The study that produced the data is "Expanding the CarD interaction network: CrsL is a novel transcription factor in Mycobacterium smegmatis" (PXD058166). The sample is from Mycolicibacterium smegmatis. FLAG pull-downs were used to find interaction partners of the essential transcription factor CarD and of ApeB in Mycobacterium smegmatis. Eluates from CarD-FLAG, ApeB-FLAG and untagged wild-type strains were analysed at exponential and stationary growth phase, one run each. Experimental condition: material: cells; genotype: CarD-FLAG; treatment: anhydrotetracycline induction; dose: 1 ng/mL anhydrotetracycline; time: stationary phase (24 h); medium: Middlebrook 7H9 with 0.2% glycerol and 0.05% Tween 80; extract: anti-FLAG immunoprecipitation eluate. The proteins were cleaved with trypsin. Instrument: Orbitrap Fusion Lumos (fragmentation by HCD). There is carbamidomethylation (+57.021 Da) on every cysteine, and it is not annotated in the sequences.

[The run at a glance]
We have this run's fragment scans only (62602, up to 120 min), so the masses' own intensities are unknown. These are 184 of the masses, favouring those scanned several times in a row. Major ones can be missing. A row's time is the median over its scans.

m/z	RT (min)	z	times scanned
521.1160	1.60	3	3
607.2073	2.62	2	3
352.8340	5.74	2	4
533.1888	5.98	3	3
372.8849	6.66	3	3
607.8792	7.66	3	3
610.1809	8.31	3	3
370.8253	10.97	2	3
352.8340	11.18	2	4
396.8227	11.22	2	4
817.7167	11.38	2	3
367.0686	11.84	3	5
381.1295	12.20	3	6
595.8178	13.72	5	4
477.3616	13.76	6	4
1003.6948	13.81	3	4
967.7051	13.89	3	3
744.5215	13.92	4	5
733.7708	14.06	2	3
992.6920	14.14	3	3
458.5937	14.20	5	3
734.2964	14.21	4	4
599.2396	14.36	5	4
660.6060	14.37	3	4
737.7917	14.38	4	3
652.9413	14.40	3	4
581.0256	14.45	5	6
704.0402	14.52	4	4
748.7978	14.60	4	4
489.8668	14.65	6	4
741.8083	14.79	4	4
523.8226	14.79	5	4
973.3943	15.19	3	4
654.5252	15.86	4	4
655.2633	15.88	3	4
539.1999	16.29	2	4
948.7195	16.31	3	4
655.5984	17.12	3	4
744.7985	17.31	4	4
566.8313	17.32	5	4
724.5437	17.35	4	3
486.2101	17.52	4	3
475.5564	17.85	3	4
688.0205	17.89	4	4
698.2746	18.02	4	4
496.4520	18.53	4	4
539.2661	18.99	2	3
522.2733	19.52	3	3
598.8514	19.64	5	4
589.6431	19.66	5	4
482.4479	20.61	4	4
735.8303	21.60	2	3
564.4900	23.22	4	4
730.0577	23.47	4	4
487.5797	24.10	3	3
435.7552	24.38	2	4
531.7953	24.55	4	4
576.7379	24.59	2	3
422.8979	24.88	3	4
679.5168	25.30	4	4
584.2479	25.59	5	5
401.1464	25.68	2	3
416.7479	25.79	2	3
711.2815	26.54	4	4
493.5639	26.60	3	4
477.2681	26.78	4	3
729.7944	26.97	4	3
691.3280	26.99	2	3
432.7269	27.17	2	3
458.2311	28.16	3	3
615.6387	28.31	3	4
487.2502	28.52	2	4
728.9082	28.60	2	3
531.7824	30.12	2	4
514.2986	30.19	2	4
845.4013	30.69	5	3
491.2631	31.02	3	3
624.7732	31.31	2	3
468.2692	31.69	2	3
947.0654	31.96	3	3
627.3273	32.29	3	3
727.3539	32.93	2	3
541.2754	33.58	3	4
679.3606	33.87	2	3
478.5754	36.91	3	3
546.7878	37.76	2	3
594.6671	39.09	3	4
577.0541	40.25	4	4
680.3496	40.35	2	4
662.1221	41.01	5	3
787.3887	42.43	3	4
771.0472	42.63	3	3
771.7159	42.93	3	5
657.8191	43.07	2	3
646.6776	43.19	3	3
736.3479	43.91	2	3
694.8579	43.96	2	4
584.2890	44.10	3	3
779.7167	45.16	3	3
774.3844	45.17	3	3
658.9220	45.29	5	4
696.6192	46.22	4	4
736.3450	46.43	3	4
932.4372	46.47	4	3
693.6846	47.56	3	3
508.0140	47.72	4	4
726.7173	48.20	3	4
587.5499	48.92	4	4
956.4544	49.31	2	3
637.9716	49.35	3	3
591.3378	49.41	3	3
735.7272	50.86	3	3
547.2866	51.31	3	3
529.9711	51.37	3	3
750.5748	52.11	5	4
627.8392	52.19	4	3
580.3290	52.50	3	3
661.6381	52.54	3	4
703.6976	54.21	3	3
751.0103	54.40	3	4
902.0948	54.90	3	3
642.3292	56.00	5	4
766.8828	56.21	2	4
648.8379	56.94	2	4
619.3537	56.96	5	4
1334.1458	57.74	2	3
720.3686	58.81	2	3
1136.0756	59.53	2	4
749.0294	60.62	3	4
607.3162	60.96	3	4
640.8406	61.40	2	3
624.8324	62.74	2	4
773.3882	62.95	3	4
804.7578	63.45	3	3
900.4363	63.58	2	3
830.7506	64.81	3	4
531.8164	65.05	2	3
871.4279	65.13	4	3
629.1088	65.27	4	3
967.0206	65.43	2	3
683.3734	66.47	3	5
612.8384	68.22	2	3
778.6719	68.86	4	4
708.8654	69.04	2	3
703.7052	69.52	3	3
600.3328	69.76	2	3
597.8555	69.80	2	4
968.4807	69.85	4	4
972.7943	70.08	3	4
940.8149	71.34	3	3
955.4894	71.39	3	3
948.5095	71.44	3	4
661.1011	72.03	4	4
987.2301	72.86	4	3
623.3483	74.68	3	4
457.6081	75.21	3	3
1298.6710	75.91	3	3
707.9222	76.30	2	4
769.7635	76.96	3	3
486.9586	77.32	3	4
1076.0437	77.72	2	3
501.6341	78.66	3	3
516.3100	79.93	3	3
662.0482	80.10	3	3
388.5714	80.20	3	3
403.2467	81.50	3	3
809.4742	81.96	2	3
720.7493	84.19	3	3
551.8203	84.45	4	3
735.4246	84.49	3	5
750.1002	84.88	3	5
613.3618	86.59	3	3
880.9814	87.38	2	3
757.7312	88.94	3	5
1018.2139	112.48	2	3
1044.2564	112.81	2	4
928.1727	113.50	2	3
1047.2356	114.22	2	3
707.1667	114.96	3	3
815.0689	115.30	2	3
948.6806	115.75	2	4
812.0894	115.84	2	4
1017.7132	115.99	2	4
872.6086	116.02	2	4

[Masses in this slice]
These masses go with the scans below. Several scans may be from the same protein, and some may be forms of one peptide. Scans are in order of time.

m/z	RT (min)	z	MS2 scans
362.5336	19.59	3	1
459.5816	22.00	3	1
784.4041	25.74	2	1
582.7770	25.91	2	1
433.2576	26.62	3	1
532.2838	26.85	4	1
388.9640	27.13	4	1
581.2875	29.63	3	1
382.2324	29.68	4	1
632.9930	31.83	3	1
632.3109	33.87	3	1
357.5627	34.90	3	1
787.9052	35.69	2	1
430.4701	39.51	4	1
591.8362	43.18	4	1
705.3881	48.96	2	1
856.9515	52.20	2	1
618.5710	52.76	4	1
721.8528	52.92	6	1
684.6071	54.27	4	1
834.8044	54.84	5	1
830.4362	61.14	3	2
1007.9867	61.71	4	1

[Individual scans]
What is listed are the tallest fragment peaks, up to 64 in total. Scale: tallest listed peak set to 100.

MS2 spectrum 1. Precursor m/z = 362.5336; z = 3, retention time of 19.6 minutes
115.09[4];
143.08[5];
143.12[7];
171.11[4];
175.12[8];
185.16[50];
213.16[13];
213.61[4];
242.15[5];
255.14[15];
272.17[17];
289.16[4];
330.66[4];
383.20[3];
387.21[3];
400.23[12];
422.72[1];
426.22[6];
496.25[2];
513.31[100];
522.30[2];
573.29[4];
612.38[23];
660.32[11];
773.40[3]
Plausible peptides:
#1 VAAALSFHGGR (near certain)
From: Hydrolase (MSMEG_2669, A0QVR8)
Explained peaks: {"660.32": "y6", "175.12": "y1", "143.12": "a2", "426.22": "y4", "242.15": "b3", "143.08": "AA internal", "289.16": "y3", "115.09": "AA-CO internal", "213.61": "y4++", "573.29": "y5", "330.66": "y6++", "171.11": "b2", "773.40": "y7", "387.21": "y7++", "422.72": "y8++"}

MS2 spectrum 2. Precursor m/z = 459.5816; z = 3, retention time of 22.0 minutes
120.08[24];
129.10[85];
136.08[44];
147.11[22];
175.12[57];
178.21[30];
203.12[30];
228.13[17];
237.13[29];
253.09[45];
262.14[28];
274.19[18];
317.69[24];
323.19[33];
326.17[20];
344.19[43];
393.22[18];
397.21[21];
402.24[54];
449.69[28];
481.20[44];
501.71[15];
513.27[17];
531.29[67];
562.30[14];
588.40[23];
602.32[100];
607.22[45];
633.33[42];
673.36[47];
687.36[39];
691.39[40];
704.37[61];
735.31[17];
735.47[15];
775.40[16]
Plausible peptides:
#1 VHPLDAAAAEQVR (near certain)
From: Lipoprotein (MSMEG_6220, A0R5K1)
Explained peaks: {"602.32": "y5", "531.29": "y4", "704.37": "b7", "175.12": "y1", "402.24": "y3", "673.36": "y6", "633.33": "b6", "237.13": "b2", "397.21": "PLDA internal", "326.17": "PLD internal", "274.19": "y2", "228.13": "QV internal", "513.27": "y4-H2O", "775.40": "b8", "562.30": "b5"}

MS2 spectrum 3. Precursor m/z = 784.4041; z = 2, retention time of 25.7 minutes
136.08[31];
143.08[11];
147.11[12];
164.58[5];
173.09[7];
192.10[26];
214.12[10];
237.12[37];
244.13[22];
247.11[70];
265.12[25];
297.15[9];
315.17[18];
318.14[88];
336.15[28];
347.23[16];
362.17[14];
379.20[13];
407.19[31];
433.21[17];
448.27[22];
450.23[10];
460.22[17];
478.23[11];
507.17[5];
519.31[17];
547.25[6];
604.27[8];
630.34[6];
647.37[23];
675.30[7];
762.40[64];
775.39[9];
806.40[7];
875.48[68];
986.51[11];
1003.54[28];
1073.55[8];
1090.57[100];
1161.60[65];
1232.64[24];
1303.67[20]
Plausible peptides:
#1 YTAAASQIDQATTVK (near certain)
From: DUF1542 domain-containing protein (MSMEG_4681, A0R1A4)
Explained peaks: {"1090.57": "y10", "318.14": "b3-H2O", "247.11": "b2-H2O", "875.48": "y8", "1161.60": "y11", "762.40": "y7", "237.12": "a2", "136.08": "immonium Y", "407.19": "b4", "336.15": "b3", "1003.54": "y9", "265.12": "b2", "1232.64": "y12", "647.37": "y6", "448.27": "y4", "244.13": "TAA internal", "1303.67": "y13", "315.17": "TAAA internal", "519.31": "y5", "460.22": "b5-H2O", "347.23": "y3", "379.20": "a4", "147.11": "y1", "143.08": "AA internal", "986.51": "y9-NH3", "478.23": "b5", "214.12": "AAA internal", "450.23": "a5", "775.39": "precursor-H2O++", "1073.55": "y10-NH3", "173.09": "TA internal", "675.30": "b7-H2O", "806.40": "b8", "630.34": "y6-NH3", "547.25": "b6-H2O"}

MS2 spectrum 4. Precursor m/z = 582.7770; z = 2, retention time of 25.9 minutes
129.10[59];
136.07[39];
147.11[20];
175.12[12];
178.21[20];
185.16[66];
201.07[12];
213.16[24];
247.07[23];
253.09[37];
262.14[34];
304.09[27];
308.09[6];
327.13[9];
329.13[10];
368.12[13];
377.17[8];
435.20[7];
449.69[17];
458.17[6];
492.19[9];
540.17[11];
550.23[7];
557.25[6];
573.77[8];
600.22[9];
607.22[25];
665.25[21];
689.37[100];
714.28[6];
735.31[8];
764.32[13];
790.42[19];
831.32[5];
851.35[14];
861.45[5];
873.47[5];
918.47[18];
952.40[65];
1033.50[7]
Plausible peptides:
#1 MDGATPAQAFR (near certain)
From: Sugar-transport integral membrane protein ABC transporter SugB (sugB, I7GDG1)
Explained peaks: {"689.37": "y6", "304.09": "b3", "247.07": "b2", "790.42": "y7", "918.47": "y9", "175.12": "y1", "573.77": "precursor-H2O++", "1033.50": "y10", "458.17": "b5-H2O", "861.45": "y8"}

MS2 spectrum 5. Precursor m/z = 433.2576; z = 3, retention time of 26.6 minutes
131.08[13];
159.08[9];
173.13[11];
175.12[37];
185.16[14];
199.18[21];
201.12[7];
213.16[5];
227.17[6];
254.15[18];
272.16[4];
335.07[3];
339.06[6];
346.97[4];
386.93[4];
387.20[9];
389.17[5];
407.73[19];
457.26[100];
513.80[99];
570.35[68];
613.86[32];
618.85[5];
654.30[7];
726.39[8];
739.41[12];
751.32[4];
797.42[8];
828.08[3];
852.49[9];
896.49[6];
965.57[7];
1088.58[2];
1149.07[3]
Plausible peptides:
#1 ASLIVATRVPDR (near certain)
From: Hydrolase (MSMEG_2669, A0QVR8)
Explained peaks: {"457.26": "y8++", "513.80": "y9++", "570.35": "y10++", "175.12": "y1", "613.86": "y11++", "199.18": "LI-CO internal", "407.73": "y7++", "254.15": "b3-H2O", "185.16": "IV-CO internal", "131.08": "a2", "173.13": "SL-CO internal", "159.08": "b2", "387.20": "y3", "797.42": "y7-NH3", "726.39": "y6-NH3", "201.12": "SL internal", "227.17": "LI internal", "896.49": "y8-NH3", "213.16": "IV internal", "272.16": "b3"}

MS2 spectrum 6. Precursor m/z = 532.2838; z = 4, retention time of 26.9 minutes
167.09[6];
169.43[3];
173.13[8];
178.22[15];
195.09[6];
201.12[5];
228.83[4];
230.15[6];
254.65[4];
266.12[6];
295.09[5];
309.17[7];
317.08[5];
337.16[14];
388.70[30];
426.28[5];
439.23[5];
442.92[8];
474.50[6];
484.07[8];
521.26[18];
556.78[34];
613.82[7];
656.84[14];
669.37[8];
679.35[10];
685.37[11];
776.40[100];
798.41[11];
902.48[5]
Plausible peptides:
#1 TKLNVNGSSLAAGHPFAATGGR (very likely)
From: 3-ketoacyl-CoA thiolase (MSMEG_0373, A0QPE8)
Explained peaks: {"776.40": "y8", "556.78": "y12++", "388.70": "y8++", "521.26": "y11++", "656.84": "y14++", "337.16": "AAGH internal", "679.35": "y7", "173.13": "SL-CO internal", "230.15": "b2", "195.09": "GH internal", "266.12": "AGH internal", "167.09": "GH-CO internal", "201.12": "SL internal"}

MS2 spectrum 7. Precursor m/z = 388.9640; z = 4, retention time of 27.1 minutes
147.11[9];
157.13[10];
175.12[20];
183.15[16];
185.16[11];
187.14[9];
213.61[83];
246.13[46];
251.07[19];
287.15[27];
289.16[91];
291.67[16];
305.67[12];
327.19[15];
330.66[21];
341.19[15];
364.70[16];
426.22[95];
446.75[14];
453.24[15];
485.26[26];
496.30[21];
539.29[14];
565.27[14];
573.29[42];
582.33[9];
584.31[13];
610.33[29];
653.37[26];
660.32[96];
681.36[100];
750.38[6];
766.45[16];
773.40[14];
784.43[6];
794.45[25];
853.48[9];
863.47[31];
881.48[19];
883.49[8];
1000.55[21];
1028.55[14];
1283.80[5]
Against scan 1, this peptide measures about 467.25 Da heavier. Shared peaks include scan 1's y1, y3, y4, y4++, y5, y6, y6++ and y7.
Plausible peptides:
#1 VPDRVAAALSFHGGR (near certain)
From: Hydrolase (MSMEG_2669, A0QVR8)
Explained peaks: {"660.32": "y6", "426.22": "y4", "289.16": "y3", "213.61": "y4++", "573.29": "y5", "610.33": "PDRVAA internal", "287.15": "y5++", "485.26": "y14+++", "330.66": "y6++", "175.12": "y1", "773.40": "y7", "539.29": "PDRVA internal"}

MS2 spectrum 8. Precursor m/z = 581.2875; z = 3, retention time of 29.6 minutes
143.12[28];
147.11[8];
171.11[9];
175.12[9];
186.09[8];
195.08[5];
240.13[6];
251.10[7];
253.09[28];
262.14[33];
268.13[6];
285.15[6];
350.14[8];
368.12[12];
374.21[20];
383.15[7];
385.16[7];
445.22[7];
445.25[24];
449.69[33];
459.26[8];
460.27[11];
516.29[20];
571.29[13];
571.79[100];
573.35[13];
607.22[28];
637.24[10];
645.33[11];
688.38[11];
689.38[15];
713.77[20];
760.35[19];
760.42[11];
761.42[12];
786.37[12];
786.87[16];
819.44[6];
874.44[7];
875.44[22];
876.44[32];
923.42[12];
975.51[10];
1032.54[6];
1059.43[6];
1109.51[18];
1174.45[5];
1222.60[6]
Plausible peptides:
#1 AVPDHLSVYDEAAAQR (near certain)
From: Hydrolase (MSMEG_2669, A0QVR8)
Explained peaks: {"143.12": "a2", "445.25": "y4", "374.21": "y3", "516.29": "y5", "760.35": "y7", "1109.51": "y10", "786.87": "y14++ M+1", "786.37": "y14++", "923.42": "y8", "645.33": "y6", "171.11": "b2", "175.12": "y1", "350.14": "PDH internal", "819.44": "b8", "1222.60": "y11"}

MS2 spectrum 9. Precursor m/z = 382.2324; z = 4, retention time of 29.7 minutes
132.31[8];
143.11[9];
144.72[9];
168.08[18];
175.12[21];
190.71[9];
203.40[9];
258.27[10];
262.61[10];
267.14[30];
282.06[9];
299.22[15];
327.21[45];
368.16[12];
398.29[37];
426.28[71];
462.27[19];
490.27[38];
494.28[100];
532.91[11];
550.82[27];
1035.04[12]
Plausible peptides:
#1 RVAVLGGNRIPFAR (very likely)
From: 3-ketoacyl-CoA thiolase (MSMEG_0373, A0QPE8)
Explained peaks: {"494.28": "y9++", "426.28": "b4", "327.21": "b3", "490.27": "y4", "398.29": "a4", "550.82": "y10++", "175.12": "y1", "299.22": "a3"}

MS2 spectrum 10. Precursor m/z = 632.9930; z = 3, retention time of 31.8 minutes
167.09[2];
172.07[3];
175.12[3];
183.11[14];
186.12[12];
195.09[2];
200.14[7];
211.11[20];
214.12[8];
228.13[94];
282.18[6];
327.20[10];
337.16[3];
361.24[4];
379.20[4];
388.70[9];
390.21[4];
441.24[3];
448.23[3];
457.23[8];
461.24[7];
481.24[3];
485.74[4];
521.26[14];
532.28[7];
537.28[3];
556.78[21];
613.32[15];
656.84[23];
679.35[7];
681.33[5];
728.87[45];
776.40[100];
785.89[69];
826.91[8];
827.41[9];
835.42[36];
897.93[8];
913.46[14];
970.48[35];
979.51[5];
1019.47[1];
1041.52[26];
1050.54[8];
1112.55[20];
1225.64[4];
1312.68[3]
Relative to scan 6, this peptide measures about 229.15 Da lighter. Shared peaks include that scan's y7, y8, y8++, y11++, y12++ and y14++.
Plausible peptides:
#1 LNVNGSSLAAGHPFAATGGR (near certain)
From: 3-ketoacyl-CoA thiolase (MSMEG_0373, A0QPE8)
Explained peaks: {"776.40": "y8", "228.13": "b2", "785.89": "y17++", "728.87": "y16++", "835.42": "y18++", "970.48": "y10", "1041.52": "y11", "656.84": "y14++", "556.78": "y12++", "1112.55": "y12", "211.11": "b2-NH3", "613.32": "y13++", "913.46": "y9", "521.26": "y11++", "186.12": "NV-CO internal", "327.20": "b3", "388.70": "y8++", "827.41": "y18-NH3++ M+1", "214.12": "NV internal", "826.91": "y18-NH3++", "457.23": "y9++", "200.14": "a2", "461.24": "y5", "679.35": "y7", "532.28": "y6", "485.74": "y10++", "390.21": "y4", "1225.64": "y13", "448.23": "y9-H2O++", "175.12": "y1", "1312.68": "y14", "481.24": "b5-NH3", "172.07": "NG internal", "337.16": "AAGH internal", "441.24": "b4", "195.09": "GH internal", "167.09": "GH-CO internal"}

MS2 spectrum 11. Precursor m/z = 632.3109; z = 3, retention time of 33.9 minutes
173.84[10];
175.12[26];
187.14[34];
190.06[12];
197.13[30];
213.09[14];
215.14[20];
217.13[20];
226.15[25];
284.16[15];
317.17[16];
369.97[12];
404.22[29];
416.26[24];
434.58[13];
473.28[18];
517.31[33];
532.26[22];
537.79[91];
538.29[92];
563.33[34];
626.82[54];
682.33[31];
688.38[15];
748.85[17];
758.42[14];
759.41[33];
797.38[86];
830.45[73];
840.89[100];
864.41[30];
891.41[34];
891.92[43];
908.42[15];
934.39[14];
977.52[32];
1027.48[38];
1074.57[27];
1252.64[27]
Plausible peptides:
#1 ITSPDEPKYDADFAAVR (near certain)
From: UDP-N-acetylglucosamine 1-carboxyvinyltransferase (murA, I7FIQ1)
Explained peaks: {"840.89": "y15++", "797.38": "y14++", "626.82": "y11++", "891.92": "y16++ M+1", "1027.48": "y9", "563.33": "y5", "891.41": "y16++", "187.14": "a2", "682.33": "y12-H2O++", "864.41": "y8", "197.13": "b2-H2O", "1252.64": "y11", "175.12": "y1", "226.15": "PK internal", "416.26": "y4", "215.14": "b2", "748.85": "y13++", "284.16": "b3-H2O", "213.09": "PD internal"}

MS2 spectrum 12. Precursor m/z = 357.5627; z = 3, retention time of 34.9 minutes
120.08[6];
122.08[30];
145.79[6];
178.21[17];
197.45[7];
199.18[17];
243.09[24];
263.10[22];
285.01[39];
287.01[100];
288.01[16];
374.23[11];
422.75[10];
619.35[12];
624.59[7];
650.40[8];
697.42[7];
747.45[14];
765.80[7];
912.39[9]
Plausible peptides:
#1 ILPPFLSRK (very likely)
From: Lipoprotein (MSMEG_6220, A0R5K1)
Explained peaks: {"199.18": "a2", "747.45": "y6", "374.23": "y6++", "422.75": "y7++", "650.40": "y5", "120.08": "immonium F"}

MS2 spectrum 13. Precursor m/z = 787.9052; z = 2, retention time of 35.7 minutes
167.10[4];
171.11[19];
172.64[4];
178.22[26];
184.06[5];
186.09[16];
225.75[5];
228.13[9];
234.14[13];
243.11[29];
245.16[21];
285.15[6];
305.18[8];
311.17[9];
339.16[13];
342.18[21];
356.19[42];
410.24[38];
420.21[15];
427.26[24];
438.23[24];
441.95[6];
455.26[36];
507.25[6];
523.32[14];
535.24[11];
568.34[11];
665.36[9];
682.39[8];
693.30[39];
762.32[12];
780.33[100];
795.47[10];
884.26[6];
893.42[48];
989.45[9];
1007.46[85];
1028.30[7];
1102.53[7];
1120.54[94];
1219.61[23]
Plausible peptides:
#1 LGGQVLNLSGTDDASK (near certain)
From: DUF1542 domain-containing protein (MSMEG_4681, A0R1A4)
Explained peaks: {"780.33": "y8", "1120.54": "y11", "1007.46": "y10", "893.42": "y9", "356.19": "b4", "693.30": "y7", "455.26": "b5", "243.11": "GGQ internal", "438.23": "b5-NH3", "427.26": "a5", "1219.61": "y12", "342.18": "GGQV internal", "171.11": "b2", "186.09": "GQ internal", "420.21": "y4", "339.16": "b4-NH3", "234.14": "y2", "762.32": "y8-H2O", "535.24": "y5", "568.34": "b6", "795.47": "b8", "989.45": "y10-H2O", "665.36": "b7-NH3", "228.13": "b3", "305.18": "y3", "682.39": "b7", "1102.53": "y11-H2O", "285.15": "GQV internal"}

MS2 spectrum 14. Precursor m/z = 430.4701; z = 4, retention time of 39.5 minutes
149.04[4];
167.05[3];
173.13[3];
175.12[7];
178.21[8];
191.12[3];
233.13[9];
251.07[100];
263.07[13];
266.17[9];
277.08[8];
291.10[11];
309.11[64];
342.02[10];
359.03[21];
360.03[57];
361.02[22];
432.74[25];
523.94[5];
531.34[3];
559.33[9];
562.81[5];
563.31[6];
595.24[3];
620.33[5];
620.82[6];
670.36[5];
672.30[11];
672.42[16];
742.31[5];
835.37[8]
Plausible peptides:
#1 AGDHVDFLAFDRVTR (very likely)
From: Lipoprotein (MSMEG_6220, A0R5K1)
Explained peaks: {"432.74": "y7++", "266.17": "y4++", "175.12": "y1", "563.31": "y9++ M+1", "620.82": "y10++ M+1", "620.33": "y10++", "742.31": "b7", "562.81": "y9++", "531.34": "y4", "595.24": "b6"}

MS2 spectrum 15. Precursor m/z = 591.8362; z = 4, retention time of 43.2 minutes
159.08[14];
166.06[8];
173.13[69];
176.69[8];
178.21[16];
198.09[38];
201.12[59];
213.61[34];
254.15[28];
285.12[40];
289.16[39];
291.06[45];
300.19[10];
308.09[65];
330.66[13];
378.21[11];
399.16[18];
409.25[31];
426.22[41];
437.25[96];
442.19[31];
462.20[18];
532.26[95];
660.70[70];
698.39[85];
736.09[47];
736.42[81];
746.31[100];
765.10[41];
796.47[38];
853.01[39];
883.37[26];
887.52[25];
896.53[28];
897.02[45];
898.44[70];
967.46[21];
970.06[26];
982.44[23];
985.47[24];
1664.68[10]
Against scan 7, the neutral mass is about 811.49 Da heavier. Shared peaks include that scan's y3, y4, y4++ and y6++.
Plausible peptides:
#1 ASLIVATRVPDRVAAALSFHGGR (very likely)
From: Hydrolase (MSMEG_2669, A0QVR8)
Explained peaks: {"698.39": "y20+++", "736.42": "y21+++ M+1", "660.70": "y19+++", "736.09": "y21+++", "897.02": "b18++ M+1", "765.10": "y22+++", "426.22": "y4", "853.01": "b17++", "289.16": "y3", "796.47": "b16++", "213.61": "y4++", "254.15": "b3-H2O", "896.53": "b18++", "970.06": "b19++", "887.52": "b18-H2O++", "159.08": "b2", "330.66": "y6++"}

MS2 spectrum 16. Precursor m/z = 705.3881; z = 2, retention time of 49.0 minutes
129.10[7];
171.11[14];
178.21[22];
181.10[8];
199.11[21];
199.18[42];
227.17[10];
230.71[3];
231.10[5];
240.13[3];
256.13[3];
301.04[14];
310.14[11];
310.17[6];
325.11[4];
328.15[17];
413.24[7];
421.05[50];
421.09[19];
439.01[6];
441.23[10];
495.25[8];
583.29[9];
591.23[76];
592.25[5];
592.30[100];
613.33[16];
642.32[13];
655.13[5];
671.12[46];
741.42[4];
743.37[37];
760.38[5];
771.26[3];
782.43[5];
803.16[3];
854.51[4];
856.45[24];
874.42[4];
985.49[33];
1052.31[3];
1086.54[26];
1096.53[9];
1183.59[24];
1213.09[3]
Plausible peptides:
#1 LIPTEITFANYK (near certain)
From: Sugar-transport integral membrane protein ABC transporter SugB (sugB, I7GDG1)
Explained peaks: {"592.30": "y10++", "199.18": "a2", "743.37": "y6", "985.49": "y8", "1086.54": "y9", "856.45": "y7", "1183.59": "y10", "199.11": "PT internal", "328.15": "PTE internal", "171.11": "PT-CO internal", "642.32": "y5", "310.14": "PTE-H2O internal", "227.17": "b2", "441.23": "IPTE internal", "583.29": "y10-H2O++", "181.10": "PT-H2O internal", "495.25": "y4", "129.10": "y1-H2O", "310.17": "y2", "231.10": "TE internal"}

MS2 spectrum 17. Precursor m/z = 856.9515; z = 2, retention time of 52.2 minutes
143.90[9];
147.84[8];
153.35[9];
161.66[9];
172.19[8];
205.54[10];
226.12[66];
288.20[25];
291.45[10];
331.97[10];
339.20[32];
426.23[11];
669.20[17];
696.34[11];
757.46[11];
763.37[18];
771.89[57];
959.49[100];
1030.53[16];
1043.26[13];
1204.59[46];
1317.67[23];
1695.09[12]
Plausible peptides:
#1 GIPQLSSAPVWSSDIR (very likely)
From: UDP-N-acetylglucosamine 1-carboxyvinyltransferase (murA, I7FIQ1)
Explained peaks: {"959.49": "y8", "226.12": "PQ internal", "771.89": "y14++", "1204.59": "y11", "339.20": "IPQ internal", "288.20": "y2", "1317.67": "y12", "763.37": "y6", "1030.53": "y9", "426.23": "PQLS internal"}

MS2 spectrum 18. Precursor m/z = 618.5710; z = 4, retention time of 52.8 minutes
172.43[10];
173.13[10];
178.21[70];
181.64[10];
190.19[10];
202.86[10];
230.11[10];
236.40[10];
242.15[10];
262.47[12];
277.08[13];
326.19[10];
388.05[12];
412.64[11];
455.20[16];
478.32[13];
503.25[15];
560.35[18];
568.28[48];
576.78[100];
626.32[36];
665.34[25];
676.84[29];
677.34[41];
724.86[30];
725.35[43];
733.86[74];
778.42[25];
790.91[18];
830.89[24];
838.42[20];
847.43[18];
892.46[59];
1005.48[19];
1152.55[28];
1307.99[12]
Plausible peptides:
#1 IPNWGPINLNTVFSDQDERKK (very likely)
From: Hydrolase (MSMEG_2669, A0QVR8)
Explained peaks: {"576.78": "y9++", "733.86": "y12++", "892.46": "b8", "568.28": "b5", "725.35": "y12-NH3++", "677.34": "y11++ M+1", "626.32": "y10++", "724.86": "y12-H2O++", "676.84": "y11++", "1152.55": "y9", "665.34": "b6", "778.42": "b7", "838.42": "y14-H2O++", "1005.48": "y8", "560.35": "y4", "847.43": "y14++", "455.20": "PNWG internal", "503.25": "y8++"}

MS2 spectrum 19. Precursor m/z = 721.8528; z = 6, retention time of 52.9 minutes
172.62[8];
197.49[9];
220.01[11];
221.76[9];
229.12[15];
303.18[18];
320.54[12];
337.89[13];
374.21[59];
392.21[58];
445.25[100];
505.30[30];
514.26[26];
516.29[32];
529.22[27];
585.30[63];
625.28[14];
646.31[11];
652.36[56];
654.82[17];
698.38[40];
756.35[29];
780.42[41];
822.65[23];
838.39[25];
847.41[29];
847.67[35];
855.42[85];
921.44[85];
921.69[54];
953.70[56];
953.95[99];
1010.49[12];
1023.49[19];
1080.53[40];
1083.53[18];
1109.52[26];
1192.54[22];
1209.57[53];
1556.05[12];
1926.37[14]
Against scan 8, the neutral mass is about 2584.23 Da heavier. The peaks in common include scan 8's y3, y4, y5 and y10.
Plausible peptides:
#1 RLEDALSGASVEHTIEFYPAGHGFAVPDHLSVYDEAAAQR (toss-up)
From: Hydrolase (MSMEG_2669, A0QVR8), if the peptide is right
Explained peaks: {"445.25": "y4", "585.30": "b5", "374.21": "y3", "698.38": "b6", "516.29": "y5", "514.26": "b4", "1109.52": "y10", "303.18": "y2"}
Likely co-fragmented peptide: LGEDNINVVEGNEQFISASK, charge 3, m/z 721.69; its peaks: y4 392.21, y5 505.30, b5 529.22, y6 652.36, b7 756.35, y7 780.42, b8 855.42, y10 1080.53, b10 1083.53, y11 1209.57

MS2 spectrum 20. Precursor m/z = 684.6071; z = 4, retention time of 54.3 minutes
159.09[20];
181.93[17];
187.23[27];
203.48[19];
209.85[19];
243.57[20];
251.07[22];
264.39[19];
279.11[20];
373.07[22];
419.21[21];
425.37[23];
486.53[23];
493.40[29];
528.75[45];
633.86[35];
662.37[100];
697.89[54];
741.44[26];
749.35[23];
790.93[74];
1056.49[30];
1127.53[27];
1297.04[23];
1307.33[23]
Plausible peptides:
#1 ISRDPGSDIDVWAGPVTLDELARPR (very likely)
From: UDP-N-acetylmuramoyl-tripeptide--D-alanyl-D-alanine ligase (murF, I7FPE5)
Explained peaks: {"662.37": "y12++", "790.93": "y14++", "697.89": "y13++", "528.75": "b10++", "633.86": "y11++", "1056.49": "b10", "741.44": "y6", "159.09": "immonium W"}

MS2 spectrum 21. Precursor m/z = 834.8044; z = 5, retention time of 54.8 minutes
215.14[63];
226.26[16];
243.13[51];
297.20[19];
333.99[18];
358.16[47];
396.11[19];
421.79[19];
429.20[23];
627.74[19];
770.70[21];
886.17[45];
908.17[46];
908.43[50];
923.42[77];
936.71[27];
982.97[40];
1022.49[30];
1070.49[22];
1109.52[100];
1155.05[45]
Plausible peptides:
#1 LEDALSGASVEHTIEFYPAGHGFAVPDHLSVYDEAAAQR (toss-up)
From: Hydrolase (MSMEG_2669, A0QVR8), if the peptide is right
Explained peaks: {"1109.52": "y10", "923.42": "y8", "215.14": "a2", "243.13": "b2", "358.16": "b3", "1022.49": "y9", "429.20": "b4"}

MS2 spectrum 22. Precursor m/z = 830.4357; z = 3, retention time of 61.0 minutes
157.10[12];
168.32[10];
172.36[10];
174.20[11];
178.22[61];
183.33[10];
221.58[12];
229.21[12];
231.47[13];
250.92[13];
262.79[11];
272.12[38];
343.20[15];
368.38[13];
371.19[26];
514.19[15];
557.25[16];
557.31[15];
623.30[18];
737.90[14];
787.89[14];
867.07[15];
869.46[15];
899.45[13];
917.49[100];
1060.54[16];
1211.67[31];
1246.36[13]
Plausible peptides:
#1 GVDVVDAPPEDLAPALADHYLALK (toss-up)
From: Lipoprotein (MSMEG_6220, A0R5K1), if the peptide is right
Explained peaks: {"917.49": "y17++", "272.12": "b3", "1211.67": "y11", "371.19": "b4", "623.30": "PPEDLA internal", "343.20": "a4", "157.10": "b2"}

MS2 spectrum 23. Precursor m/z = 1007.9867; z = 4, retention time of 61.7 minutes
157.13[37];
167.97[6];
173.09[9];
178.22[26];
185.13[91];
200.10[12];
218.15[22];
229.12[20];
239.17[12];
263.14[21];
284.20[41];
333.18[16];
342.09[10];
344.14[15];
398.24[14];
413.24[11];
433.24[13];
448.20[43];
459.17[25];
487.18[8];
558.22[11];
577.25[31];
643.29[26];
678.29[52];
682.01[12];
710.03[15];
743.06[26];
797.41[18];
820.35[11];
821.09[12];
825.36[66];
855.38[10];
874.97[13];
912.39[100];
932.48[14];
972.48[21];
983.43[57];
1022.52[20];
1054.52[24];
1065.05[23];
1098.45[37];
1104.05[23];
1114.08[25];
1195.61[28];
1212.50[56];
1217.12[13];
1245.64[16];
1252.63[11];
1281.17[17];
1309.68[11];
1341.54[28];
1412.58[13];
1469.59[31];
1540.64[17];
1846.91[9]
Plausible peptides:
#1 IAVEDDPDSPHLLADKIQAVVYVAGAENDASFTEDDAK (near certain)
From: Hydrolase (MSMEG_2669, A0QVR8)
Explained peaks: {"912.39": "y8", "185.13": "b2", "825.36": "y7", "983.43": "y9", "1212.50": "y11", "678.29": "y6", "448.20": "y4", "284.20": "b3", "1098.45": "y10", "157.13": "a2", "577.25": "y5", "1469.59": "y14", "1195.61": "b22++", "1341.54": "y12", "743.06": "b21+++", "643.29": "b6", "459.17": "VEDD internal", "1114.08": "b21++", "218.15": "y2", "263.14": "VY internal", "229.12": "VE internal", "797.41": "b22+++", "1540.64": "y15", "333.18": "y3", "710.03": "b20+++", "344.14": "VED internal", "398.24": "QAVV internal", "433.24": "AVVY internal", "1412.58": "y13", "200.10": "QA internal", "820.35": "y16++", "413.24": "b4", "855.38": "b8"}

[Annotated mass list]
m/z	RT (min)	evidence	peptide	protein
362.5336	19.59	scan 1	VAAALSFHGGR	Hydrolase (A0QVR8)
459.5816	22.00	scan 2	VHPLDAAAAEQVR	Lipoprotein (A0R5K1)
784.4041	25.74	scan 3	YTAAASQIDQATTVK	DUF1542 domain-containing protein (A0R1A4)
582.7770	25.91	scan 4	MDGATPAQAFR	sugB
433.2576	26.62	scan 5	ASLIVATRVPDR	Hydrolase (A0QVR8)
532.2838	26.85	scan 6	TKLNVNGSSLAAGHPFAATGGR	3-ketoacyl-CoA thiolase (A0QPE8)
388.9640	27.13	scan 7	VPDRVAAALSFHGGR	Hydrolase (A0QVR8)
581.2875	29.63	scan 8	AVPDHLSVYDEAAAQR	Hydrolase (A0QVR8)
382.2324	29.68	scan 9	RVAVLGGNRIPFAR	3-ketoacyl-CoA thiolase (A0QPE8)
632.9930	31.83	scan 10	LNVNGSSLAAGHPFAATGGR	3-ketoacyl-CoA thiolase (A0QPE8)
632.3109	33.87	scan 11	ITSPDEPKYDADFAAVR	murA
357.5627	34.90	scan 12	ILPPFLSRK	Lipoprotein (A0R5K1)
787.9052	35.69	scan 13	LGGQVLNLSGTDDASK	DUF1542 domain-containing protein (A0R1A4)
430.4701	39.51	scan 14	AGDHVDFLAFDRVTR	Lipoprotein (A0R5K1)
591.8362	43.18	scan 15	ASLIVATRVPDRVAAALSFHGGR	Hydrolase (A0QVR8)
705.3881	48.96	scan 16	LIPTEITFANYK	sugB
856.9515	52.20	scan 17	GIPQLSSAPVWSSDIR	murA
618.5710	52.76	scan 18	IPNWGPINLNTVFSDQDERKK	Hydrolase (A0QVR8)
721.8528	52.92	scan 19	RLEDALSGASVEHTIEFYPAGHGFAVPDHLSVYDEAAAQR (uncertain)	Hydrolase (A0QVR8), if the peptide is right
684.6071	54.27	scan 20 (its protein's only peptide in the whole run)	ISRDPGSDIDVWAGPVTLDELARPR	murF (rests on one peptide)
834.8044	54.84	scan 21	LEDALSGASVEHTIEFYPAGHGFAVPDHLSVYDEAAAQR (uncertain)	Hydrolase (A0QVR8), if the peptide is right
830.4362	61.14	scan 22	GVDVVDAPPEDLAPALADHYLALK (uncertain)	Lipoprotein (A0R5K1), if the peptide is right
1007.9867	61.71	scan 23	IAVEDDPDSPHLLADKIQAVVYVAGAENDASFTEDDAK	Hydrolase (A0QVR8)

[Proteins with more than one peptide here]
- Scans 1, 5, 7, 8, 15, 18 and 23: 7 peptides of Hydrolase (MSMEG_2669, A0QVR8). These scans cover residues 67-87, 133-193 and 218-233 of its 249 residues. Scans 19 and 21 may belong here too.
- Scans 2, 12 and 14: 3 peptides of Lipoprotein (MSMEG_6220, A0R5K1). These scans cover residues 100-112, 155-163 and 275-289 of its 440 residues. Scan 22 may belong here too.
- Scans 3 and 13: 2 peptides of DUF1542 domain-containing protein (MSMEG_4681, A0R1A4). These scans cover residues 49-64 and 74-88 of its 272 residues.
- Scans 4 and 16: 2 peptides of Sugar-transport integral membrane protein ABC transporter SugB (sugB, I7GDG1). These scans cover residues 47-58 and 174-184 of its 278 residues.
- Scans 6, 9 and 10: 3 peptides of 3-ketoacyl-CoA thiolase (MSMEG_0373, A0QPE8). These scans cover residues 8-21 and 371-392 of its 432 residues.
- Scans 11 and 17: 2 peptides of UDP-N-acetylglucosamine 1-carboxyvinyltransferase (murA, I7FIQ1). These scans cover residues 74-90 and 356-371 of its 418 residues.